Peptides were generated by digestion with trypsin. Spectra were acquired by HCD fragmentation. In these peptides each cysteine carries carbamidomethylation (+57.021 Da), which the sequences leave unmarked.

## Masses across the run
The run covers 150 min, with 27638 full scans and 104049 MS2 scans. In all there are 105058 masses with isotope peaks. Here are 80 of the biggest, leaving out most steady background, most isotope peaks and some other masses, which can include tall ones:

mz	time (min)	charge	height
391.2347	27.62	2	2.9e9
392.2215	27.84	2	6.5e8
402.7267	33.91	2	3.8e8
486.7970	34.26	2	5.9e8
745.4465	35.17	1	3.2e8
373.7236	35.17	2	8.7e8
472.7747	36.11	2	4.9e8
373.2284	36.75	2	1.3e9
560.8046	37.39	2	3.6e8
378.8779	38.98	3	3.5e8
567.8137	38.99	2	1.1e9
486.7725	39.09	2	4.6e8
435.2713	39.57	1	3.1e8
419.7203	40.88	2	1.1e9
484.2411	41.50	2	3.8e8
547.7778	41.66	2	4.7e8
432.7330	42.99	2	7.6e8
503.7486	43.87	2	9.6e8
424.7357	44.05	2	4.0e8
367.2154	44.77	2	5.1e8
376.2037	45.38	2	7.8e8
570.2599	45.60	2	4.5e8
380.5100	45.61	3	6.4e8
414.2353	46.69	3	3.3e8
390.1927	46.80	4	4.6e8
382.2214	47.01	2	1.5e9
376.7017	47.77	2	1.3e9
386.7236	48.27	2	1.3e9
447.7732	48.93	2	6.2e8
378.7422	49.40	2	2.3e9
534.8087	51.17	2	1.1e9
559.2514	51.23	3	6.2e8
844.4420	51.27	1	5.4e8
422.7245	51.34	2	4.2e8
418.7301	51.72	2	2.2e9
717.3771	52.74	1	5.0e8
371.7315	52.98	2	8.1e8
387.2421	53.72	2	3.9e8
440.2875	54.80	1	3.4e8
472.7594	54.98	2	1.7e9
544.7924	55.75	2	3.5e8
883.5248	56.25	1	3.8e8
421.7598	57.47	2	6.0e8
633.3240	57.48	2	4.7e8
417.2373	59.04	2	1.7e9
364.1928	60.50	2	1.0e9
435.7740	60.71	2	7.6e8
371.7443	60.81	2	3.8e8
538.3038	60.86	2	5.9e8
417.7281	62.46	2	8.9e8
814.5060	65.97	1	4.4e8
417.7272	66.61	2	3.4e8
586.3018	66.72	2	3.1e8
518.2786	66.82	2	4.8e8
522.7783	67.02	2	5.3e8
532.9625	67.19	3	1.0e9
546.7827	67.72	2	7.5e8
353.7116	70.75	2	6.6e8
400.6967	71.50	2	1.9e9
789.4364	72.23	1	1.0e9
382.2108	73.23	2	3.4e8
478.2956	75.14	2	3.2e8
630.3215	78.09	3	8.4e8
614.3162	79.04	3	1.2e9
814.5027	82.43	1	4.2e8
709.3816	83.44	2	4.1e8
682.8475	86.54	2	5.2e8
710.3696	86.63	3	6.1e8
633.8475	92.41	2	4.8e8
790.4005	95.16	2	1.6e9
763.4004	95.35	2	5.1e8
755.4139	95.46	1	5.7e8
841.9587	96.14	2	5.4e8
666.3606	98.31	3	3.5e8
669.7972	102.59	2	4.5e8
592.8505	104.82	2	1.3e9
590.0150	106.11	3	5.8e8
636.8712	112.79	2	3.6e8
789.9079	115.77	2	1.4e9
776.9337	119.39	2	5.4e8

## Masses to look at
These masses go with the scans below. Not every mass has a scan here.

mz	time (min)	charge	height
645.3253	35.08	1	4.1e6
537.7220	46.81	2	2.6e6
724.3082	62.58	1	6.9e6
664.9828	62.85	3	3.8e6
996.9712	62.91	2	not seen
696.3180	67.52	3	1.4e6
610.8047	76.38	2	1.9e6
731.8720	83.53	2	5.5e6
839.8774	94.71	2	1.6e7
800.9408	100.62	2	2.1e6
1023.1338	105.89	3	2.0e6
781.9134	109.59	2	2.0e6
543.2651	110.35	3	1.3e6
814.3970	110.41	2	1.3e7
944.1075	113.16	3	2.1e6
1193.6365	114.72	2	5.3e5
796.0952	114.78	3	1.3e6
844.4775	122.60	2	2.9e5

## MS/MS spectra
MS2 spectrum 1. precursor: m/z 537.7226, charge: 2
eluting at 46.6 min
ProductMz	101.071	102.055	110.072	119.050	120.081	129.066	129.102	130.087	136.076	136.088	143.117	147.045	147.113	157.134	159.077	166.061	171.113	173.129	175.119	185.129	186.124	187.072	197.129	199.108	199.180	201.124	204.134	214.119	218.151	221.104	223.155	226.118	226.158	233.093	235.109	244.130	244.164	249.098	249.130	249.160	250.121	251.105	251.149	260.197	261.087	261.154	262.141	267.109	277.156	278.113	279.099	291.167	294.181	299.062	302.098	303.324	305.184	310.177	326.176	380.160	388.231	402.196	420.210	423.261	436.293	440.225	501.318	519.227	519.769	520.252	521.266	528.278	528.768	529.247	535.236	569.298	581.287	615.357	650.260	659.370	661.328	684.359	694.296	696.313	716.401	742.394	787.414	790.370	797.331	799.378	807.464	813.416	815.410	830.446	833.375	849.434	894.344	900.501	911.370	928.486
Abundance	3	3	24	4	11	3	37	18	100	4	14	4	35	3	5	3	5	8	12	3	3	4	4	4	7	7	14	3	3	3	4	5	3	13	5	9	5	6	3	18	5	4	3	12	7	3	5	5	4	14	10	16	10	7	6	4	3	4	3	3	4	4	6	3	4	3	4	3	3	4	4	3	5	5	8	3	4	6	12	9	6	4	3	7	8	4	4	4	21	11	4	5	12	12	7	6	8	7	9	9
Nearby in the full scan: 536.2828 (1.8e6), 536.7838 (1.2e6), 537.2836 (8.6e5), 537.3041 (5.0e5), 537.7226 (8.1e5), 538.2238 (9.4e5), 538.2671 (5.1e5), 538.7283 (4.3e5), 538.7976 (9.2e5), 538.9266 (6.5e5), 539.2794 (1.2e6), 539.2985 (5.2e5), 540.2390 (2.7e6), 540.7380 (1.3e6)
Top hit: YNFDDESGK 0.99
Peak labels: [(102.055, "E immonium"), (120.081, "F immonium"), (129.102, "y1-H2O"), (130.087, "y1-NH3"), (136.076, "Y immonium"), (147.113, "y1"), (186.124, "y2-H2O"), (204.134, "y2"), (250.121, "a2"), (261.087, "b2-NH3"), (278.113, "b2"), (291.167, "y3"), (402.196, "y4-H2O"), (420.210, "y4"), (535.236, "y5"), (650.260, "y6"), (797.331, "y7"), (894.344, "y8-NH3"), (911.370, "y8")]

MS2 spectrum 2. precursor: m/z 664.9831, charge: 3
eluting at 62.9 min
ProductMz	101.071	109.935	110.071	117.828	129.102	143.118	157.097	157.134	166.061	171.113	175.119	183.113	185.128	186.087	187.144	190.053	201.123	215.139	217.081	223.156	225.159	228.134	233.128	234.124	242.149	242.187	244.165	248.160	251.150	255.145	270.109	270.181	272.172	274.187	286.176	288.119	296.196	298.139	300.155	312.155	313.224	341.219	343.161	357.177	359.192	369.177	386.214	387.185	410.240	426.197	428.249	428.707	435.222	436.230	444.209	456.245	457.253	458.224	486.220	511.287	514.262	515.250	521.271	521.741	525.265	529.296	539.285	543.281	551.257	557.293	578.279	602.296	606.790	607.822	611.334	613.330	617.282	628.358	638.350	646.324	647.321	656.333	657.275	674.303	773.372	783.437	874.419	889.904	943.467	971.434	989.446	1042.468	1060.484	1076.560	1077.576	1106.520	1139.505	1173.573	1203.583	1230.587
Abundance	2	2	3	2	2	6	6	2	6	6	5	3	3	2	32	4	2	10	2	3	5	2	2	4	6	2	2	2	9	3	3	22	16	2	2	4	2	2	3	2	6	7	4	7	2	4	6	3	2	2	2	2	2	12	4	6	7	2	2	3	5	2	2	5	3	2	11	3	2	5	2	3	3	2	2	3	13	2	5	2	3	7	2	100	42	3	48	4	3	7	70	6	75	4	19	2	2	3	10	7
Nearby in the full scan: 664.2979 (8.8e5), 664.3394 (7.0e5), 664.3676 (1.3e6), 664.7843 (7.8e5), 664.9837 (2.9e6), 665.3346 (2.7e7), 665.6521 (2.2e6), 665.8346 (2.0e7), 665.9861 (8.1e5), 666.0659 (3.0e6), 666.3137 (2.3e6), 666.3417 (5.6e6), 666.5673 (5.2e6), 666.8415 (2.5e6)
Top hit: TIATSDNSPYCGIVHETK 0.90
Peak labels: [(110.071, "H immonium"), (129.102, "y1-H2O"), (187.144, "a2"), (215.139, "b2"), (248.160, "y2"), (286.176, "b3"), (359.192, "y3-H2O"), (456.245, "b5-H2O"), (514.262, "y4"), (602.296, "y10^2"), (613.330, "y5"), (783.437, "y7"), (889.904, "y16^2"), (943.467, "y8"), (1106.520, "y9"), (1203.583, "y10")]

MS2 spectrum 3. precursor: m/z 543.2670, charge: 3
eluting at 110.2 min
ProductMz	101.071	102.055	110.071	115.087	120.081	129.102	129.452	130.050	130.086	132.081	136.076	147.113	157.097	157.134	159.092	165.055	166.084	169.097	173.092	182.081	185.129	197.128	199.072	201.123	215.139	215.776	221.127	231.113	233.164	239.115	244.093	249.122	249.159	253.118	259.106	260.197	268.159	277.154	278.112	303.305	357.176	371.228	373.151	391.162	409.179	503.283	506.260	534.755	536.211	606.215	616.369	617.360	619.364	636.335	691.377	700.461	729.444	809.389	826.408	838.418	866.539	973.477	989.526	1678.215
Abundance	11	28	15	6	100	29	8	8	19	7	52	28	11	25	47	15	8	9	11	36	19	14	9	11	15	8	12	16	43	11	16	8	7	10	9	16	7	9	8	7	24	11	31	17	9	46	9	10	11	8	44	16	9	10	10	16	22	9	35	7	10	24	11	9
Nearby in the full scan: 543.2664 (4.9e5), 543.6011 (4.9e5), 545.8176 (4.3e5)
Top hit: EFNYSEELIDQLK 0.99
Peak labels: [(101.071, "Q immonium"), (102.055, "a1"), (120.081, "F immonium"), (129.102, "y1-H2O"), (130.086, "y1-NH3"), (136.076, "Y immonium"), (147.113, "y1"), (249.122, "a2"), (259.106, "b2-H2O"), (260.197, "y2"), (357.176, "internal IDQ"), (371.228, "y3-NH3"), (373.151, "b3-H2O"), (391.162, "b3"), (503.283, "y4"), (536.211, "b4-H2O"), (616.369, "y5"), (729.444, "y6")]

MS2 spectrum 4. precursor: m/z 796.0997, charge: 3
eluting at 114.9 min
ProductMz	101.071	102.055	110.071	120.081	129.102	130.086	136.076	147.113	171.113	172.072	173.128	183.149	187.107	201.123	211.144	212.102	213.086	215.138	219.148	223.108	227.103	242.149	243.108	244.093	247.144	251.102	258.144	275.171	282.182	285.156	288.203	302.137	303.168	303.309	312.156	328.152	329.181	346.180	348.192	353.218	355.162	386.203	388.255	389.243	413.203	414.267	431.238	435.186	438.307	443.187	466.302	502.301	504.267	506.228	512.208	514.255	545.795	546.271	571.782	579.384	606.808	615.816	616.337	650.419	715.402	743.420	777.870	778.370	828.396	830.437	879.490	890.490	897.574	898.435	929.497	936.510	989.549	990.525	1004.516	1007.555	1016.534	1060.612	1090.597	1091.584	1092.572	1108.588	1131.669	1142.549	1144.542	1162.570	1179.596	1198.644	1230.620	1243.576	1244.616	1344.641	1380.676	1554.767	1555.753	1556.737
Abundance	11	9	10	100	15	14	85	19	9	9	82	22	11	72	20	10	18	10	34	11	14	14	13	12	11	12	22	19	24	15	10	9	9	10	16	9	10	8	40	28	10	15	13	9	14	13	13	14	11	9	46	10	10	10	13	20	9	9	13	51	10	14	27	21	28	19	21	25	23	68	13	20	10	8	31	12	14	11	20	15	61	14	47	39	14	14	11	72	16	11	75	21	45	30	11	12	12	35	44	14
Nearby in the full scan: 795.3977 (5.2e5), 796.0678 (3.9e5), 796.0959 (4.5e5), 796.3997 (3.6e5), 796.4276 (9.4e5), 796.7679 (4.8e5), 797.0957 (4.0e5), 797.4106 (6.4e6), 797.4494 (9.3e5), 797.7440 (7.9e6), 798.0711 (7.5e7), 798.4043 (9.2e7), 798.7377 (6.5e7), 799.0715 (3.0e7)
Top hit: PLAALLANDGATVYSVDVNNIQK 0.90
Peak labels: [(101.071, "Q immonium"), (129.102, "y1-H2O"), (130.086, "y1-NH3"), (136.076, "Y immonium"), (147.113, "y1"), (183.149, "a2"), (211.144, "b2"), (244.093, "internal DGA"), (258.144, "y2-NH3"), (275.171, "y2"), (282.182, "b3"), (302.137, "internal SVD"), (329.181, "internal GATV"), (353.218, "b4"), (388.255, "y3"), (438.307, "a5"), (443.187, "internal DVNN"), (466.302, "b5"), (502.301, "y4"), (579.384, "b6"), (616.337, "y5"), (650.419, "b7"), (715.402, "y6"), (830.437, "y7"), (879.490, "b9"), (929.497, "y8"), (936.510, "b10"), (989.549, "b11-H2O"), (990.525, "b11-NH3"), (1007.555, "b11"), (1016.534, "y9"), (1090.597, "b12-H2O"), (1091.584, "b12-NH3"), (1108.588, "b12"), (1162.570, "y10-NH3"), (1179.596, "y10")]

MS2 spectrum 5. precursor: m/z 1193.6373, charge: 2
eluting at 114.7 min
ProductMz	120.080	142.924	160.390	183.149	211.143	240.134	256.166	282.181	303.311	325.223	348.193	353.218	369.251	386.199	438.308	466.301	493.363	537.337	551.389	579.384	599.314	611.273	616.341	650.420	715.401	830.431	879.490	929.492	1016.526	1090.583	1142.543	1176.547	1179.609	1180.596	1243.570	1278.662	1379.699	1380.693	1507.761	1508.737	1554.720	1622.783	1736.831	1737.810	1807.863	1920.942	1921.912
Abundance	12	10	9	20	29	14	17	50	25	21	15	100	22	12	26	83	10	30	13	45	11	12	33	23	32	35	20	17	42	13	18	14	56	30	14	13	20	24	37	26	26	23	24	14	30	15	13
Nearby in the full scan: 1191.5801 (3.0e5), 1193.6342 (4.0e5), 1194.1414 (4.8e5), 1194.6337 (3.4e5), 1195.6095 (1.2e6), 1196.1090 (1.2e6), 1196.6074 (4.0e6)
Same neutral mass as scan 4, at another charge and at about the same time. Recurring here: that scan's b7, b9, y5, y6, y7, y8, y9 and y10.
Top hit: PLAALLANDGATVYSVDVNNIQK 0.99
Peak labels: [(183.149, "a2"), (211.143, "b2"), (256.166, "internal LAA"), (282.181, "b3"), (325.223, "a4"), (353.218, "b4"), (369.251, "internal LAAL"), (438.308, "a5"), (466.301, "b5"), (551.389, "a6"), (579.384, "b6"), (599.314, "y5-NH3"), (616.341, "y5"), (650.420, "b7"), (715.401, "y6"), (830.431, "y7"), (879.490, "b9"), (929.492, "y8"), (1016.526, "y9"), (1090.583, "b12-H2O"), (1179.609, "y10"), (1278.662, "y11"), (1379.699, "y12"), (1380.693, "y12 iso1"), (1507.761, "y14"), (1622.783, "y15"), (1736.831, "y16"), (1807.863, "y17"), (1920.942, "y18")]

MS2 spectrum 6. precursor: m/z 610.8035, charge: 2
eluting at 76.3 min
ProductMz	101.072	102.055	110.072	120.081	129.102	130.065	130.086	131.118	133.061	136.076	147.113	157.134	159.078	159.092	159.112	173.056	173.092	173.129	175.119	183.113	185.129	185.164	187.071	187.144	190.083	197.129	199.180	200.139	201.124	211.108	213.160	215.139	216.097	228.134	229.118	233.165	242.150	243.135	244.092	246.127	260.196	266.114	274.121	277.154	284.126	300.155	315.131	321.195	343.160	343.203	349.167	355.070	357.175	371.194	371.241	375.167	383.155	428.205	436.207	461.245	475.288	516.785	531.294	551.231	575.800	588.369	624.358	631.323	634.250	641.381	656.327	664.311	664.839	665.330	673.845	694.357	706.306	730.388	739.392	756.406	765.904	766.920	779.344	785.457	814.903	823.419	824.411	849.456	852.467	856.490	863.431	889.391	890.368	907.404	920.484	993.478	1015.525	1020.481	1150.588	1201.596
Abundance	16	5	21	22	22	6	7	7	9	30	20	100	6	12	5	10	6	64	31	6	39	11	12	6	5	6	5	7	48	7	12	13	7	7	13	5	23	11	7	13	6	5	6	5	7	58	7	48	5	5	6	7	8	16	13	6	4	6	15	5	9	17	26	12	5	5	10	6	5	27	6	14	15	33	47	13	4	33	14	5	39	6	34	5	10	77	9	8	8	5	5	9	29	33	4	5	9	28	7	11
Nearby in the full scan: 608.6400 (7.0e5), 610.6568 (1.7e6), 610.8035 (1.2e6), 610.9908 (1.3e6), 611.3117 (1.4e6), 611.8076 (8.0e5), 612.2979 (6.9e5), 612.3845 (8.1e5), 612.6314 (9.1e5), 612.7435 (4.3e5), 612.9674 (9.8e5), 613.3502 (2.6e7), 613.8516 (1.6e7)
Top hit: SLIQDLDSSDK 0.99
Peak labels: [(101.072, "Q immonium"), (129.102, "y1-H2O"), (130.086, "y1-NH3"), (147.113, "y1"), (173.129, "a2"), (183.113, "b2-H2O"), (201.124, "b2"), (349.167, "y3"), (357.175, "internal IQD"), (436.207, "y4"), (551.231, "y5"), (664.311, "y6"), (779.344, "y7"), (889.391, "y8-H2O"), (890.368, "y8-NH3"), (907.404, "y8"), (1020.481, "y9")]

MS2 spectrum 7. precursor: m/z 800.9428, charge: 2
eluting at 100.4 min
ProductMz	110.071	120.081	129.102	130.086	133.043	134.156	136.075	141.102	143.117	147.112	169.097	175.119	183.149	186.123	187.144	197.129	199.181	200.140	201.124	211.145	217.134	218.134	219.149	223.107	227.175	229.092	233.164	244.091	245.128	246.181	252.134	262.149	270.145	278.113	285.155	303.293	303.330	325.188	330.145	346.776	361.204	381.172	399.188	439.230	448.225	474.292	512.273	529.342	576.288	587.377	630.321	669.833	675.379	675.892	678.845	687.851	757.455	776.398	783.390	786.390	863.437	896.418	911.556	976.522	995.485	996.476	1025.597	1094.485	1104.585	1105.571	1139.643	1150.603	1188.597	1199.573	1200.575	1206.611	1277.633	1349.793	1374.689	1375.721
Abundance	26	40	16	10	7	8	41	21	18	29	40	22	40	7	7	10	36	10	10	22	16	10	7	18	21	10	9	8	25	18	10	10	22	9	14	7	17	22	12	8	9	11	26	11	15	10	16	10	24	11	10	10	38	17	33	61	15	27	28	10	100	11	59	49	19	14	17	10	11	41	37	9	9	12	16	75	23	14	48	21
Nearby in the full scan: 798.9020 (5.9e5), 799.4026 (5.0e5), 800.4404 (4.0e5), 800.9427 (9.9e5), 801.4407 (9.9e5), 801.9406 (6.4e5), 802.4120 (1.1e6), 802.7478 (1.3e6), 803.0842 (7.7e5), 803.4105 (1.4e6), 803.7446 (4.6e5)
Top hit: LLPATELSTVQWSR 0.99
Peak labels: [(175.119, "y1"), (199.181, "a2"), (227.175, "b2"), (245.128, "y2-NH3"), (252.134, "internal PAT-H2O"), (262.149, "y2"), (270.145, "internal PAT"), (399.188, "internal PATE"), (448.225, "y3"), (512.273, "internal PATEL"), (576.288, "y4"), (630.321, "y11-H2O^2"), (678.845, "y12-H2O^2"), (687.851, "y12^2"), (776.398, "y6"), (863.437, "y7"), (976.522, "y8"), (1025.597, "b10"), (1105.571, "y9"), (1188.597, "y10-H2O"), (1206.611, "y10"), (1277.633, "y11"), (1374.689, "y12")]

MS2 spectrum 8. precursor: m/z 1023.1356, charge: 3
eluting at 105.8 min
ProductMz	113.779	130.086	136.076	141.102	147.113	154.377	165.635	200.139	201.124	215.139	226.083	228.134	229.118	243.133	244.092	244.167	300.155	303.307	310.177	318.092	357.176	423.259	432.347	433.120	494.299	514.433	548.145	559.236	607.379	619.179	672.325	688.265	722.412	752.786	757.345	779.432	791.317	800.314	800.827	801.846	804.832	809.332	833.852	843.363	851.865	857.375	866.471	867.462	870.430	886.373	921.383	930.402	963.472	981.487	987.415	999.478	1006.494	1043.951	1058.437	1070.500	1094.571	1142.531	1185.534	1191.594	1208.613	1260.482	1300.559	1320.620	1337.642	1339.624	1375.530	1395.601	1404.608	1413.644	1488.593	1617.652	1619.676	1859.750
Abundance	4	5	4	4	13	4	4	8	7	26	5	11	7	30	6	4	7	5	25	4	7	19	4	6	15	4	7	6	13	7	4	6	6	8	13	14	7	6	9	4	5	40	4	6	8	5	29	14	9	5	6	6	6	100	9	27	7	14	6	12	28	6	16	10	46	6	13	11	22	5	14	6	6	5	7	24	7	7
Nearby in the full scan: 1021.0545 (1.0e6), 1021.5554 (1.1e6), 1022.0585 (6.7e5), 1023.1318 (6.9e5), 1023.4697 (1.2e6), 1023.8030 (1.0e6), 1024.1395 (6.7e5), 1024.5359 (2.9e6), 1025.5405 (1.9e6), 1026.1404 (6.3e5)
Top hit: LEGADDRLEADDSDDLENIDSGDLALYK 0.99
Peak labels: [(130.086, "y1-NH3"), (136.076, "Y immonium"), (147.113, "y1"), (200.139, "internal NI-CO"), (201.124, "internal DL-CO"), (215.139, "a2"), (226.083, "internal EN-H2O"), (228.134, "internal NI"), (229.118, "internal DL"), (243.133, "b2"), (244.092, "internal EN"), (300.155, "b3"), (310.177, "y2"), (318.092, "internal DDS"), (357.176, "internal LEN"), (423.259, "y3"), (433.120, "internal DDSD"), (494.299, "y4"), (607.379, "y5"), (722.412, "y6"), (757.345, "b7"), (779.432, "y7"), (800.314, "b15-H2O^2"), (800.827, "b15-NH3^2"), (809.332, "b15^2"), (866.471, "y8"), (870.430, "b8"), (921.383, "b17-H2O^2"), (930.402, "b17^2"), (963.472, "y9-H2O"), (981.487, "y9"), (987.415, "b18^2"), (999.478, "b9"), (1043.951, "b19^2"), (1070.500, "b10"), (1094.571, "y10"), (1185.534, "b11"), (1191.594, "y11-NH3"), (1208.613, "y11"), (1300.559, "b12"), (1320.620, "y12-NH3"), (1337.642, "y12"), (1404.608, "y26-NH3^2"), (1617.652, "b15"), (1859.750, "b17")]

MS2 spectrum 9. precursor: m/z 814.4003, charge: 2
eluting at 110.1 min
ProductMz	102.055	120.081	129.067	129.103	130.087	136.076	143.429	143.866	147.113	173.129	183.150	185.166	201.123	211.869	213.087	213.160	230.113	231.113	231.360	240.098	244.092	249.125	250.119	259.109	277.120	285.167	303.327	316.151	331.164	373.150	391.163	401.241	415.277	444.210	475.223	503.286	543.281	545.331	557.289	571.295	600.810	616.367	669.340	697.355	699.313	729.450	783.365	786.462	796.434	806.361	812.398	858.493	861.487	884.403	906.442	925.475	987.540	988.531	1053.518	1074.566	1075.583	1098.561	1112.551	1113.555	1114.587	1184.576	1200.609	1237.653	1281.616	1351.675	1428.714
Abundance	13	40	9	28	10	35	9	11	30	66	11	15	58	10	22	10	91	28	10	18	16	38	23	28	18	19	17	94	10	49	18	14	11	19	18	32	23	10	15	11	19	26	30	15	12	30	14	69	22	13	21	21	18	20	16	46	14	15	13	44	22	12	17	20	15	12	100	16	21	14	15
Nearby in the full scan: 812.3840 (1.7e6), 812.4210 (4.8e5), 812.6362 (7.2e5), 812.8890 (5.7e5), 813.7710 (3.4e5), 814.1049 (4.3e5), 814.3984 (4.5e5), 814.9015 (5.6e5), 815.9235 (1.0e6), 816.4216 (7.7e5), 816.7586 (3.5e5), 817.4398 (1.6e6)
The same neutral mass as scan 3, at another charge and at about the same time. The peaks in common include scan 3's b3, y1, y4, y5 and y6.
Top hit: EFNYSEELIDQLK 0.99
Peak labels: [(102.055, "a1"), (120.081, "F immonium"), (129.103, "y1-H2O"), (130.087, "y1-NH3"), (136.076, "Y immonium"), (147.113, "y1"), (249.125, "a2"), (259.109, "b2-H2O"), (277.120, "b2"), (373.150, "b3-H2O"), (391.163, "b3"), (503.286, "y4"), (616.367, "y5"), (729.450, "y6"), (858.493, "y7"), (987.540, "y8"), (1074.566, "y9"), (1237.653, "y10"), (1351.675, "y11")]

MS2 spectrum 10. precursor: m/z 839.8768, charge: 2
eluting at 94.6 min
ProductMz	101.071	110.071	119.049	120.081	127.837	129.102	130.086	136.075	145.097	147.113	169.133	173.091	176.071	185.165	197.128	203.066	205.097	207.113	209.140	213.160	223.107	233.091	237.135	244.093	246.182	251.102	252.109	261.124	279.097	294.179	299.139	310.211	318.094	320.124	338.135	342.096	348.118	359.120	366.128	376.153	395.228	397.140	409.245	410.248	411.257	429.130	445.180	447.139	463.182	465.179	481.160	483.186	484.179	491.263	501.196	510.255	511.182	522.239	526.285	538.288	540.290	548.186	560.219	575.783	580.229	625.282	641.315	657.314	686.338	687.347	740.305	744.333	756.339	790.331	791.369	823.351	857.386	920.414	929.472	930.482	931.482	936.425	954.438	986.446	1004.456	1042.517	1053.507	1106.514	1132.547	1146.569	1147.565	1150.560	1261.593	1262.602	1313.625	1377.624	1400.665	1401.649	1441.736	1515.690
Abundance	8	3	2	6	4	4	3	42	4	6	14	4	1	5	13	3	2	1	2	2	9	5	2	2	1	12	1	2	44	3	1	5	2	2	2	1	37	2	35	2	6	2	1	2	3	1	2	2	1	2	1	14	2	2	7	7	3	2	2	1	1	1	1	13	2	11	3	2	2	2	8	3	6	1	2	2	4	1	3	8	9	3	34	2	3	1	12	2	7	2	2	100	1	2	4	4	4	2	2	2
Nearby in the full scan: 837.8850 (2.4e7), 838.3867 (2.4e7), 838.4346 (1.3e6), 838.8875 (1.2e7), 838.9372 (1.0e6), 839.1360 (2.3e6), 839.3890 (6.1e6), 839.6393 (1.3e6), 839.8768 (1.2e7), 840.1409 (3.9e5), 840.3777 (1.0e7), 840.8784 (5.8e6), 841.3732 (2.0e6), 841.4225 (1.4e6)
Top hit: YDSYPVLTDDDTFK 0.99
Peak labels: [(120.081, "F immonium"), (129.102, "y1-H2O"), (130.086, "y1-NH3"), (136.075, "Y immonium"), (147.113, "y1"), (169.133, "internal PV-CO"), (185.165, "internal VL-CO"), (197.128, "internal PV"), (203.066, "internal DS"), (213.160, "internal VL"), (251.102, "a2"), (261.124, "internal YP"), (279.097, "b2"), (294.179, "y2"), (310.211, "internal PVL"), (338.135, "a3"), (348.118, "b3-H2O"), (366.128, "b3"), (395.228, "y3"), (411.257, "internal PVLT"), (463.182, "internal DSYP"), (510.255, "y4"), (511.182, "b4-H2O"), (526.285, "internal PVLTD"), (575.783, "y10^2"), (625.282, "y5"), (641.315, "internal PVLTDD"), (657.314, "y11^2"), (740.305, "y6"), (823.351, "y7-H2O"), (936.425, "y8-H2O"), (954.438, "y8"), (1053.507, "y9"), (1132.547, "y10-H2O"), (1150.560, "y10"), (1313.625, "y11"), (1400.665, "y12"), (1515.690, "y13")]

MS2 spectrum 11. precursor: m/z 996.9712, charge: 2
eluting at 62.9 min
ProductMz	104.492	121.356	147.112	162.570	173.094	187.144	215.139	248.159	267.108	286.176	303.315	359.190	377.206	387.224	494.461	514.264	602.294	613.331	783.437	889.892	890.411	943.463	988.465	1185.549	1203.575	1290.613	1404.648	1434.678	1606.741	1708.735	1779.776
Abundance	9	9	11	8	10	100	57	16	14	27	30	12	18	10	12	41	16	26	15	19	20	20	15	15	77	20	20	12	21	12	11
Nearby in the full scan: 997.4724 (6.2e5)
Same neutral mass as scan 2, in a different charge state and at about the same time. Shared peaks include scan 2's y2, y4, y5, y7, y8, y10, y10^2 and y16^2.
Top hit: TIATSDNSPYCGIVHETK 0.99
Peak labels: [(147.112, "y1"), (173.094, "internal AT"), (187.144, "a2"), (215.139, "b2"), (248.159, "y2"), (267.108, "internal HE"), (286.176, "b3"), (359.190, "y3-H2O"), (377.206, "y3"), (387.224, "b4"), (514.264, "y4"), (602.294, "y10^2"), (613.331, "y5"), (783.437, "y7"), (889.892, "y16^2"), (943.463, "y8"), (988.465, "precursor-NH3^2"), (1185.549, "y10-H2O"), (1203.575, "y10"), (1290.613, "y11"), (1404.648, "y12"), (1606.741, "y14")]

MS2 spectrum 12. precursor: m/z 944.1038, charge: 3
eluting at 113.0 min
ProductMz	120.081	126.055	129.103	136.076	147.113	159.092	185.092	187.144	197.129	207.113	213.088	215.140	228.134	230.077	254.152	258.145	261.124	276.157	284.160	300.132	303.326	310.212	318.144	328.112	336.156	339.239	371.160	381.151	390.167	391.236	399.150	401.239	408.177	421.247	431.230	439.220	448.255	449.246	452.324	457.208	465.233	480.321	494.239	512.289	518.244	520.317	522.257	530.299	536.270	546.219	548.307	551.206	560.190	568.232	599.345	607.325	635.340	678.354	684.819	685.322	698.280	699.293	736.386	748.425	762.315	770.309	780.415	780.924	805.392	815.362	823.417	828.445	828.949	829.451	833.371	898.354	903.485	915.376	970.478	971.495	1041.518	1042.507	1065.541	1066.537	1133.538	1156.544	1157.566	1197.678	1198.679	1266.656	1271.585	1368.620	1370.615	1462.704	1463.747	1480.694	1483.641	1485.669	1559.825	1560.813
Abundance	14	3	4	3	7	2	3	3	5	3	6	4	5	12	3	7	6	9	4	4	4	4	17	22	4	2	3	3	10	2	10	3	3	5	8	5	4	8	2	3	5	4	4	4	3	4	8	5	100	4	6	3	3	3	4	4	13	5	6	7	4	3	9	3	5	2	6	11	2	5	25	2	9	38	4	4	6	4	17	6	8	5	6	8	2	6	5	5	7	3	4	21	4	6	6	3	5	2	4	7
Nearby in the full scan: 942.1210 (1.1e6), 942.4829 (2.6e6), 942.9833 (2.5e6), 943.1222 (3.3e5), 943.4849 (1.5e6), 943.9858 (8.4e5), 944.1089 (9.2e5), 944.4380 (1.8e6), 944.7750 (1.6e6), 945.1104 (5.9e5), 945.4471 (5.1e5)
Top hit: FSTLVQNLNDNTDPDDAFSTVPYEK 0.99
Peak labels: [(120.081, "F immonium"), (129.103, "y1-H2O"), (136.076, "Y immonium"), (147.113, "y1"), (185.092, "internal DP-CO"), (187.144, "internal TL-CO"), (197.129, "internal VP"), (207.113, "a2"), (213.088, "internal DP"), (215.140, "internal TL"), (228.134, "internal VQ"), (230.077, "internal ND"), (258.145, "y2-H2O"), (261.124, "internal PY"), (276.157, "y2"), (318.144, "b3-H2O"), (328.112, "internal DPD"), (336.156, "b3"), (390.167, "internal PYE"), (399.150, "internal PDDA"), (401.239, "internal STLV"), (421.247, "a4"), (431.230, "b4-H2O"), (439.220, "y3"), (449.246, "b4"), (530.299, "b5-H2O"), (536.270, "y4"), (546.219, "internal PDDAF"), (548.307, "b5"), (635.340, "y5"), (684.819, "y12^2"), (685.322, "y12^2 iso1"), (736.386, "y6"), (823.417, "y7"), (903.485, "b8"), (970.478, "y8"), (1041.518, "y9"), (1156.544, "y10"), (1271.585, "y11"), (1368.620, "y12"), (1462.704, "b13"), (1483.641, "y13")]

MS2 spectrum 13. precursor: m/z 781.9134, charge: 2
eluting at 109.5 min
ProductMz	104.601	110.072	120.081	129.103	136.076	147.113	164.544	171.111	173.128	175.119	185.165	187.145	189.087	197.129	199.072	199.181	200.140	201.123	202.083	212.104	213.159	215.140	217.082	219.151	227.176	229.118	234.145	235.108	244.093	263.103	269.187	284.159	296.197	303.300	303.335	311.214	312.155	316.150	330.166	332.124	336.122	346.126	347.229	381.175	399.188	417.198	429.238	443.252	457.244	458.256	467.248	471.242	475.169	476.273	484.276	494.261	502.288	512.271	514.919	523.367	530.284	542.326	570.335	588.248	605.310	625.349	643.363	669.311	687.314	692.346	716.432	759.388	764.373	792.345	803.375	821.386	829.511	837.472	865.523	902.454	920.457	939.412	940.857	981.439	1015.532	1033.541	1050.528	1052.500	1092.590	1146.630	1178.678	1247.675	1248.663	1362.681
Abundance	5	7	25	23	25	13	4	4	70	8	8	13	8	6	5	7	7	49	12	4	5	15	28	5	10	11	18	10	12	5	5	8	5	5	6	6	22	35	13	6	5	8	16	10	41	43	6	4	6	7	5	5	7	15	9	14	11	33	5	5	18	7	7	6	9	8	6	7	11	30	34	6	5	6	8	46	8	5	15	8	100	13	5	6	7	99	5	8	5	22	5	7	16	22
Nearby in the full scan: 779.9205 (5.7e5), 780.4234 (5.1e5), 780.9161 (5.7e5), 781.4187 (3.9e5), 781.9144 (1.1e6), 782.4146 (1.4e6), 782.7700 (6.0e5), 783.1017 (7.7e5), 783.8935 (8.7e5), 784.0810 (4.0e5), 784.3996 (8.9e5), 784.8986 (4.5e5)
Top hit: SLDTLIVESEELSK 0.99
Peak labels: [(129.103, "y1-H2O"), (147.113, "y1"), (173.128, "a2"), (185.165, "internal IV-CO"), (187.145, "internal TL-CO"), (189.087, "internal DT-CO"), (197.129, "internal TL-H2O"), (199.072, "internal DT-H2O"), (199.181, "internal LI-CO"), (201.123, "b2"), (213.159, "internal IV"), (215.140, "internal TL"), (217.082, "internal DT"), (227.176, "internal LI"), (229.118, "internal LD"), (234.145, "y2"), (312.155, "internal LDT-H2O"), (316.150, "b3"), (330.166, "internal LDT"), (346.126, "internal ESE"), (347.229, "y3"), (399.188, "b4-H2O"), (417.198, "b4"), (443.252, "internal LDTL"), (458.256, "y4-H2O"), (475.169, "internal ESEE"), (476.273, "y4"), (502.288, "a5"), (512.271, "b5-H2O"), (530.284, "b5"), (605.310, "y5"), (625.349, "b6-H2O"), (643.363, "b6"), (692.346, "y6"), (803.375, "y7-H2O"), (821.386, "y7"), (902.454, "y8-H2O"), (920.457, "y8"), (1015.532, "y9-H2O"), (1033.541, "y9"), (1146.630, "y10"), (1247.675, "y11")]

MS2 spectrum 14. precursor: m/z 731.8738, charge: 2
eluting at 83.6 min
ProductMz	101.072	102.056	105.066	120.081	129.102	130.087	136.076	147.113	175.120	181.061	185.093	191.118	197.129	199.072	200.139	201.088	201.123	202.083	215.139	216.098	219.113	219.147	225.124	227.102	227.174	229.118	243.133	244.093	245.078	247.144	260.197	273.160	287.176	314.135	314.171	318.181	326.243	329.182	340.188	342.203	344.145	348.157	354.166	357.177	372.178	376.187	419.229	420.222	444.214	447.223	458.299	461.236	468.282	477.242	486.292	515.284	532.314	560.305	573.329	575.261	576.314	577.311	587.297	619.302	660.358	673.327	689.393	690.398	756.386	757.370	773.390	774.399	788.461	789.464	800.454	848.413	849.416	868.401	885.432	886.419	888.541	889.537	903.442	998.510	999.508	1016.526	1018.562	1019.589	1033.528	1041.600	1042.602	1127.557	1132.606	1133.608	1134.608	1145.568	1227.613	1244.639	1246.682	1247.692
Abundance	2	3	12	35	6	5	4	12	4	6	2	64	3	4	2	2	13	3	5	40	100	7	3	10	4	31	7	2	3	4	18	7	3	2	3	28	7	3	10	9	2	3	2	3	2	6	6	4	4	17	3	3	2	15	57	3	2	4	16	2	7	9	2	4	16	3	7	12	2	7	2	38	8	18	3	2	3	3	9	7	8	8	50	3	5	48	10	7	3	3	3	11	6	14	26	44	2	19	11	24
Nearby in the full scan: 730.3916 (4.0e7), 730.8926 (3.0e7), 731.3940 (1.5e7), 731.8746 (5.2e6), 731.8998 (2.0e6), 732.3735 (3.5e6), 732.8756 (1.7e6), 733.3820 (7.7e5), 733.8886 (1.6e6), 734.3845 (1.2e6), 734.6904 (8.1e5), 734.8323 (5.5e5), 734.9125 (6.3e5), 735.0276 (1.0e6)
Top hit: AFVELENSSPELK 0.99
Peak labels: [(102.056, "E immonium"), (120.081, "F immonium"), (129.102, "y1-H2O"), (130.087, "y1-NH3"), (147.113, "y1"), (185.093, "internal SP"), (191.118, "a2"), (201.123, "internal VE-CO"), (202.083, "internal NS"), (215.139, "internal EL-CO"), (216.098, "internal EN-CO"), (219.113, "b2"), (219.147, "internal FV-CO"), (225.124, "internal EL-H2O"), (227.102, "internal PE"), (229.118, "internal VE"), (243.133, "internal EL"), (244.093, "internal EN"), (247.144, "internal FV"), (260.197, "y2"), (314.135, "internal SPE"), (318.181, "b3"), (340.188, "internal PEL"), (342.203, "internal VEL"), (354.166, "internal ELE-H2O"), (357.177, "internal LEN"), (372.178, "internal ELE"), (376.187, "internal FVE"), (419.229, "a4"), (447.223, "b4"), (468.282, "y4-H2O"), (486.292, "y4"), (532.314, "a5"), (560.305, "b5"), (573.329, "y5"), (660.358, "y6"), (756.386, "y7-H2O"), (757.370, "y7-NH3"), (774.399, "y7"), (885.432, "y8-H2O"), (886.419, "y8-NH3"), (903.442, "y8"), (998.510, "y9-H2O"), (999.508, "y9-NH3"), (1016.526, "y9"), (1127.557, "y10-H2O"), (1145.568, "y10"), (1227.613, "y11-NH3"), (1244.639, "y11")]

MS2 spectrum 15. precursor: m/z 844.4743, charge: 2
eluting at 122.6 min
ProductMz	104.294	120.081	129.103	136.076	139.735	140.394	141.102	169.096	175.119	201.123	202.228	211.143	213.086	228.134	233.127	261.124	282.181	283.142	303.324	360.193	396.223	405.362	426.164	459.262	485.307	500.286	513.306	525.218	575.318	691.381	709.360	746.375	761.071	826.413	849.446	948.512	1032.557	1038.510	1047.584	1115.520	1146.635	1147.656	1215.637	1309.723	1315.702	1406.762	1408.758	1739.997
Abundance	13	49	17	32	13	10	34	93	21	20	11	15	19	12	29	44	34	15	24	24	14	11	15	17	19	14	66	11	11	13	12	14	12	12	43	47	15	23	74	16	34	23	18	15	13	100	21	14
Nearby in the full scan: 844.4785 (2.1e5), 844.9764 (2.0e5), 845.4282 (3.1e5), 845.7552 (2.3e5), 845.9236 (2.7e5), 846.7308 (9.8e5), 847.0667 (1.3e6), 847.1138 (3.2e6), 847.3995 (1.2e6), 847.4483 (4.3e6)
Top hit: APIPYVVVSETFPLR 0.99
Peak labels: [(120.081, "F immonium"), (136.076, "Y immonium"), (141.102, "a2"), (169.096, "b2"), (175.119, "y1"), (211.143, "internal PI"), (233.127, "internal PY-CO"), (261.124, "internal PY"), (282.181, "b3"), (360.193, "internal PYV"), (459.262, "internal PYVV"), (849.446, "y7"), (948.512, "y8"), (1047.584, "y9"), (1146.635, "y10"), (1309.723, "y11"), (1406.762, "y12")]

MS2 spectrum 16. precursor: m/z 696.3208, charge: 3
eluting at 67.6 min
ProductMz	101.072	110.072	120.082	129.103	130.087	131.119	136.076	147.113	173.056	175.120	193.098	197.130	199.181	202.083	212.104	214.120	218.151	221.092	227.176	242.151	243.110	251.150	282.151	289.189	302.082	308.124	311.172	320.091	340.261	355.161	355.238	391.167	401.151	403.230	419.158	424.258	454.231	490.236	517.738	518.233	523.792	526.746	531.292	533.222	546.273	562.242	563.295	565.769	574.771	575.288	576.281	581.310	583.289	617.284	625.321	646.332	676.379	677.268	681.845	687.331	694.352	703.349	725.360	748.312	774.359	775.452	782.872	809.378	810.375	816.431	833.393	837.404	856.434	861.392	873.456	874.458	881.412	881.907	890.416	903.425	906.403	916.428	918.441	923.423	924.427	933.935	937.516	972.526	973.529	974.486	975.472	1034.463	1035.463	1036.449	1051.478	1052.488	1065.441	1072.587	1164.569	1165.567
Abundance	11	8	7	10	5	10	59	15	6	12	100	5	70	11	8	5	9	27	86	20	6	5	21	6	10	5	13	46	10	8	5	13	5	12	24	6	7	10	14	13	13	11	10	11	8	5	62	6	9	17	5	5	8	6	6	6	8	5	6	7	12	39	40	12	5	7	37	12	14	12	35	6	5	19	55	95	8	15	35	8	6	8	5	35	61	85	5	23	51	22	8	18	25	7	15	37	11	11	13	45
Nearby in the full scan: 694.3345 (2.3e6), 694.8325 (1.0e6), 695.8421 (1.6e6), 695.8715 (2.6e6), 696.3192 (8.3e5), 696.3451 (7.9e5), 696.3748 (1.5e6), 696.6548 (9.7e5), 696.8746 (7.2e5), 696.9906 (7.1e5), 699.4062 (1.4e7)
Top hit: GYSNTDSNSDRDVIPGSFR 0.99
Peak labels: [(120.082, "F immonium"), (136.076, "Y immonium"), (175.120, "y1"), (193.098, "a2"), (221.092, "b2"), (282.151, "y5^2"), (308.124, "b3"), (523.792, "y9^2"), (546.273, "y5-NH3"), (563.295, "y5"), (581.310, "y10^2"), (676.379, "y6"), (681.845, "y12^2"), (725.360, "y13^2"), (774.359, "y14-NH3^2"), (775.452, "y7"), (782.872, "y14^2"), (833.393, "y15^2"), (873.456, "y8-NH3"), (881.412, "y16-H2O^2"), (881.907, "y16-NH3^2"), (890.416, "y16^2"), (933.935, "y17^2")]

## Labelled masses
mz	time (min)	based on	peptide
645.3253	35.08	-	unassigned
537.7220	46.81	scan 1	YNFDDESGK
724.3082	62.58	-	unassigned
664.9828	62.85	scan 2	TIATSDNSPYCGIVHETK
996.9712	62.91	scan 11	TIATSDNSPYCGIVHETK
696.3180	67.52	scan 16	GYSNTDSNSDRDVIPGSFR
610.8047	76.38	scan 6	SLIQDLDSSDK
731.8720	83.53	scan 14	AFVELENSSPELK
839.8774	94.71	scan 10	YDSYPVLTDDDTFK
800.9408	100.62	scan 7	LLPATELSTVQWSR
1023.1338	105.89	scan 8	LEGADDRLEADDSDDLENIDSGDLALYK
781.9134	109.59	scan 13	SLDTLIVESEELSK
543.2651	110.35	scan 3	EFNYSEELIDQLK
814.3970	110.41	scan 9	EFNYSEELIDQLK
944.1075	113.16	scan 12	FSTLVQNLNDNTDPDDAFSTVPYEK
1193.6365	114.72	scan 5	PLAALLANDGATVYSVDVNNIQK
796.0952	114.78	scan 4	PLAALLANDGATVYSVDVNNIQK
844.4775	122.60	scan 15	APIPYVVVSETFPLR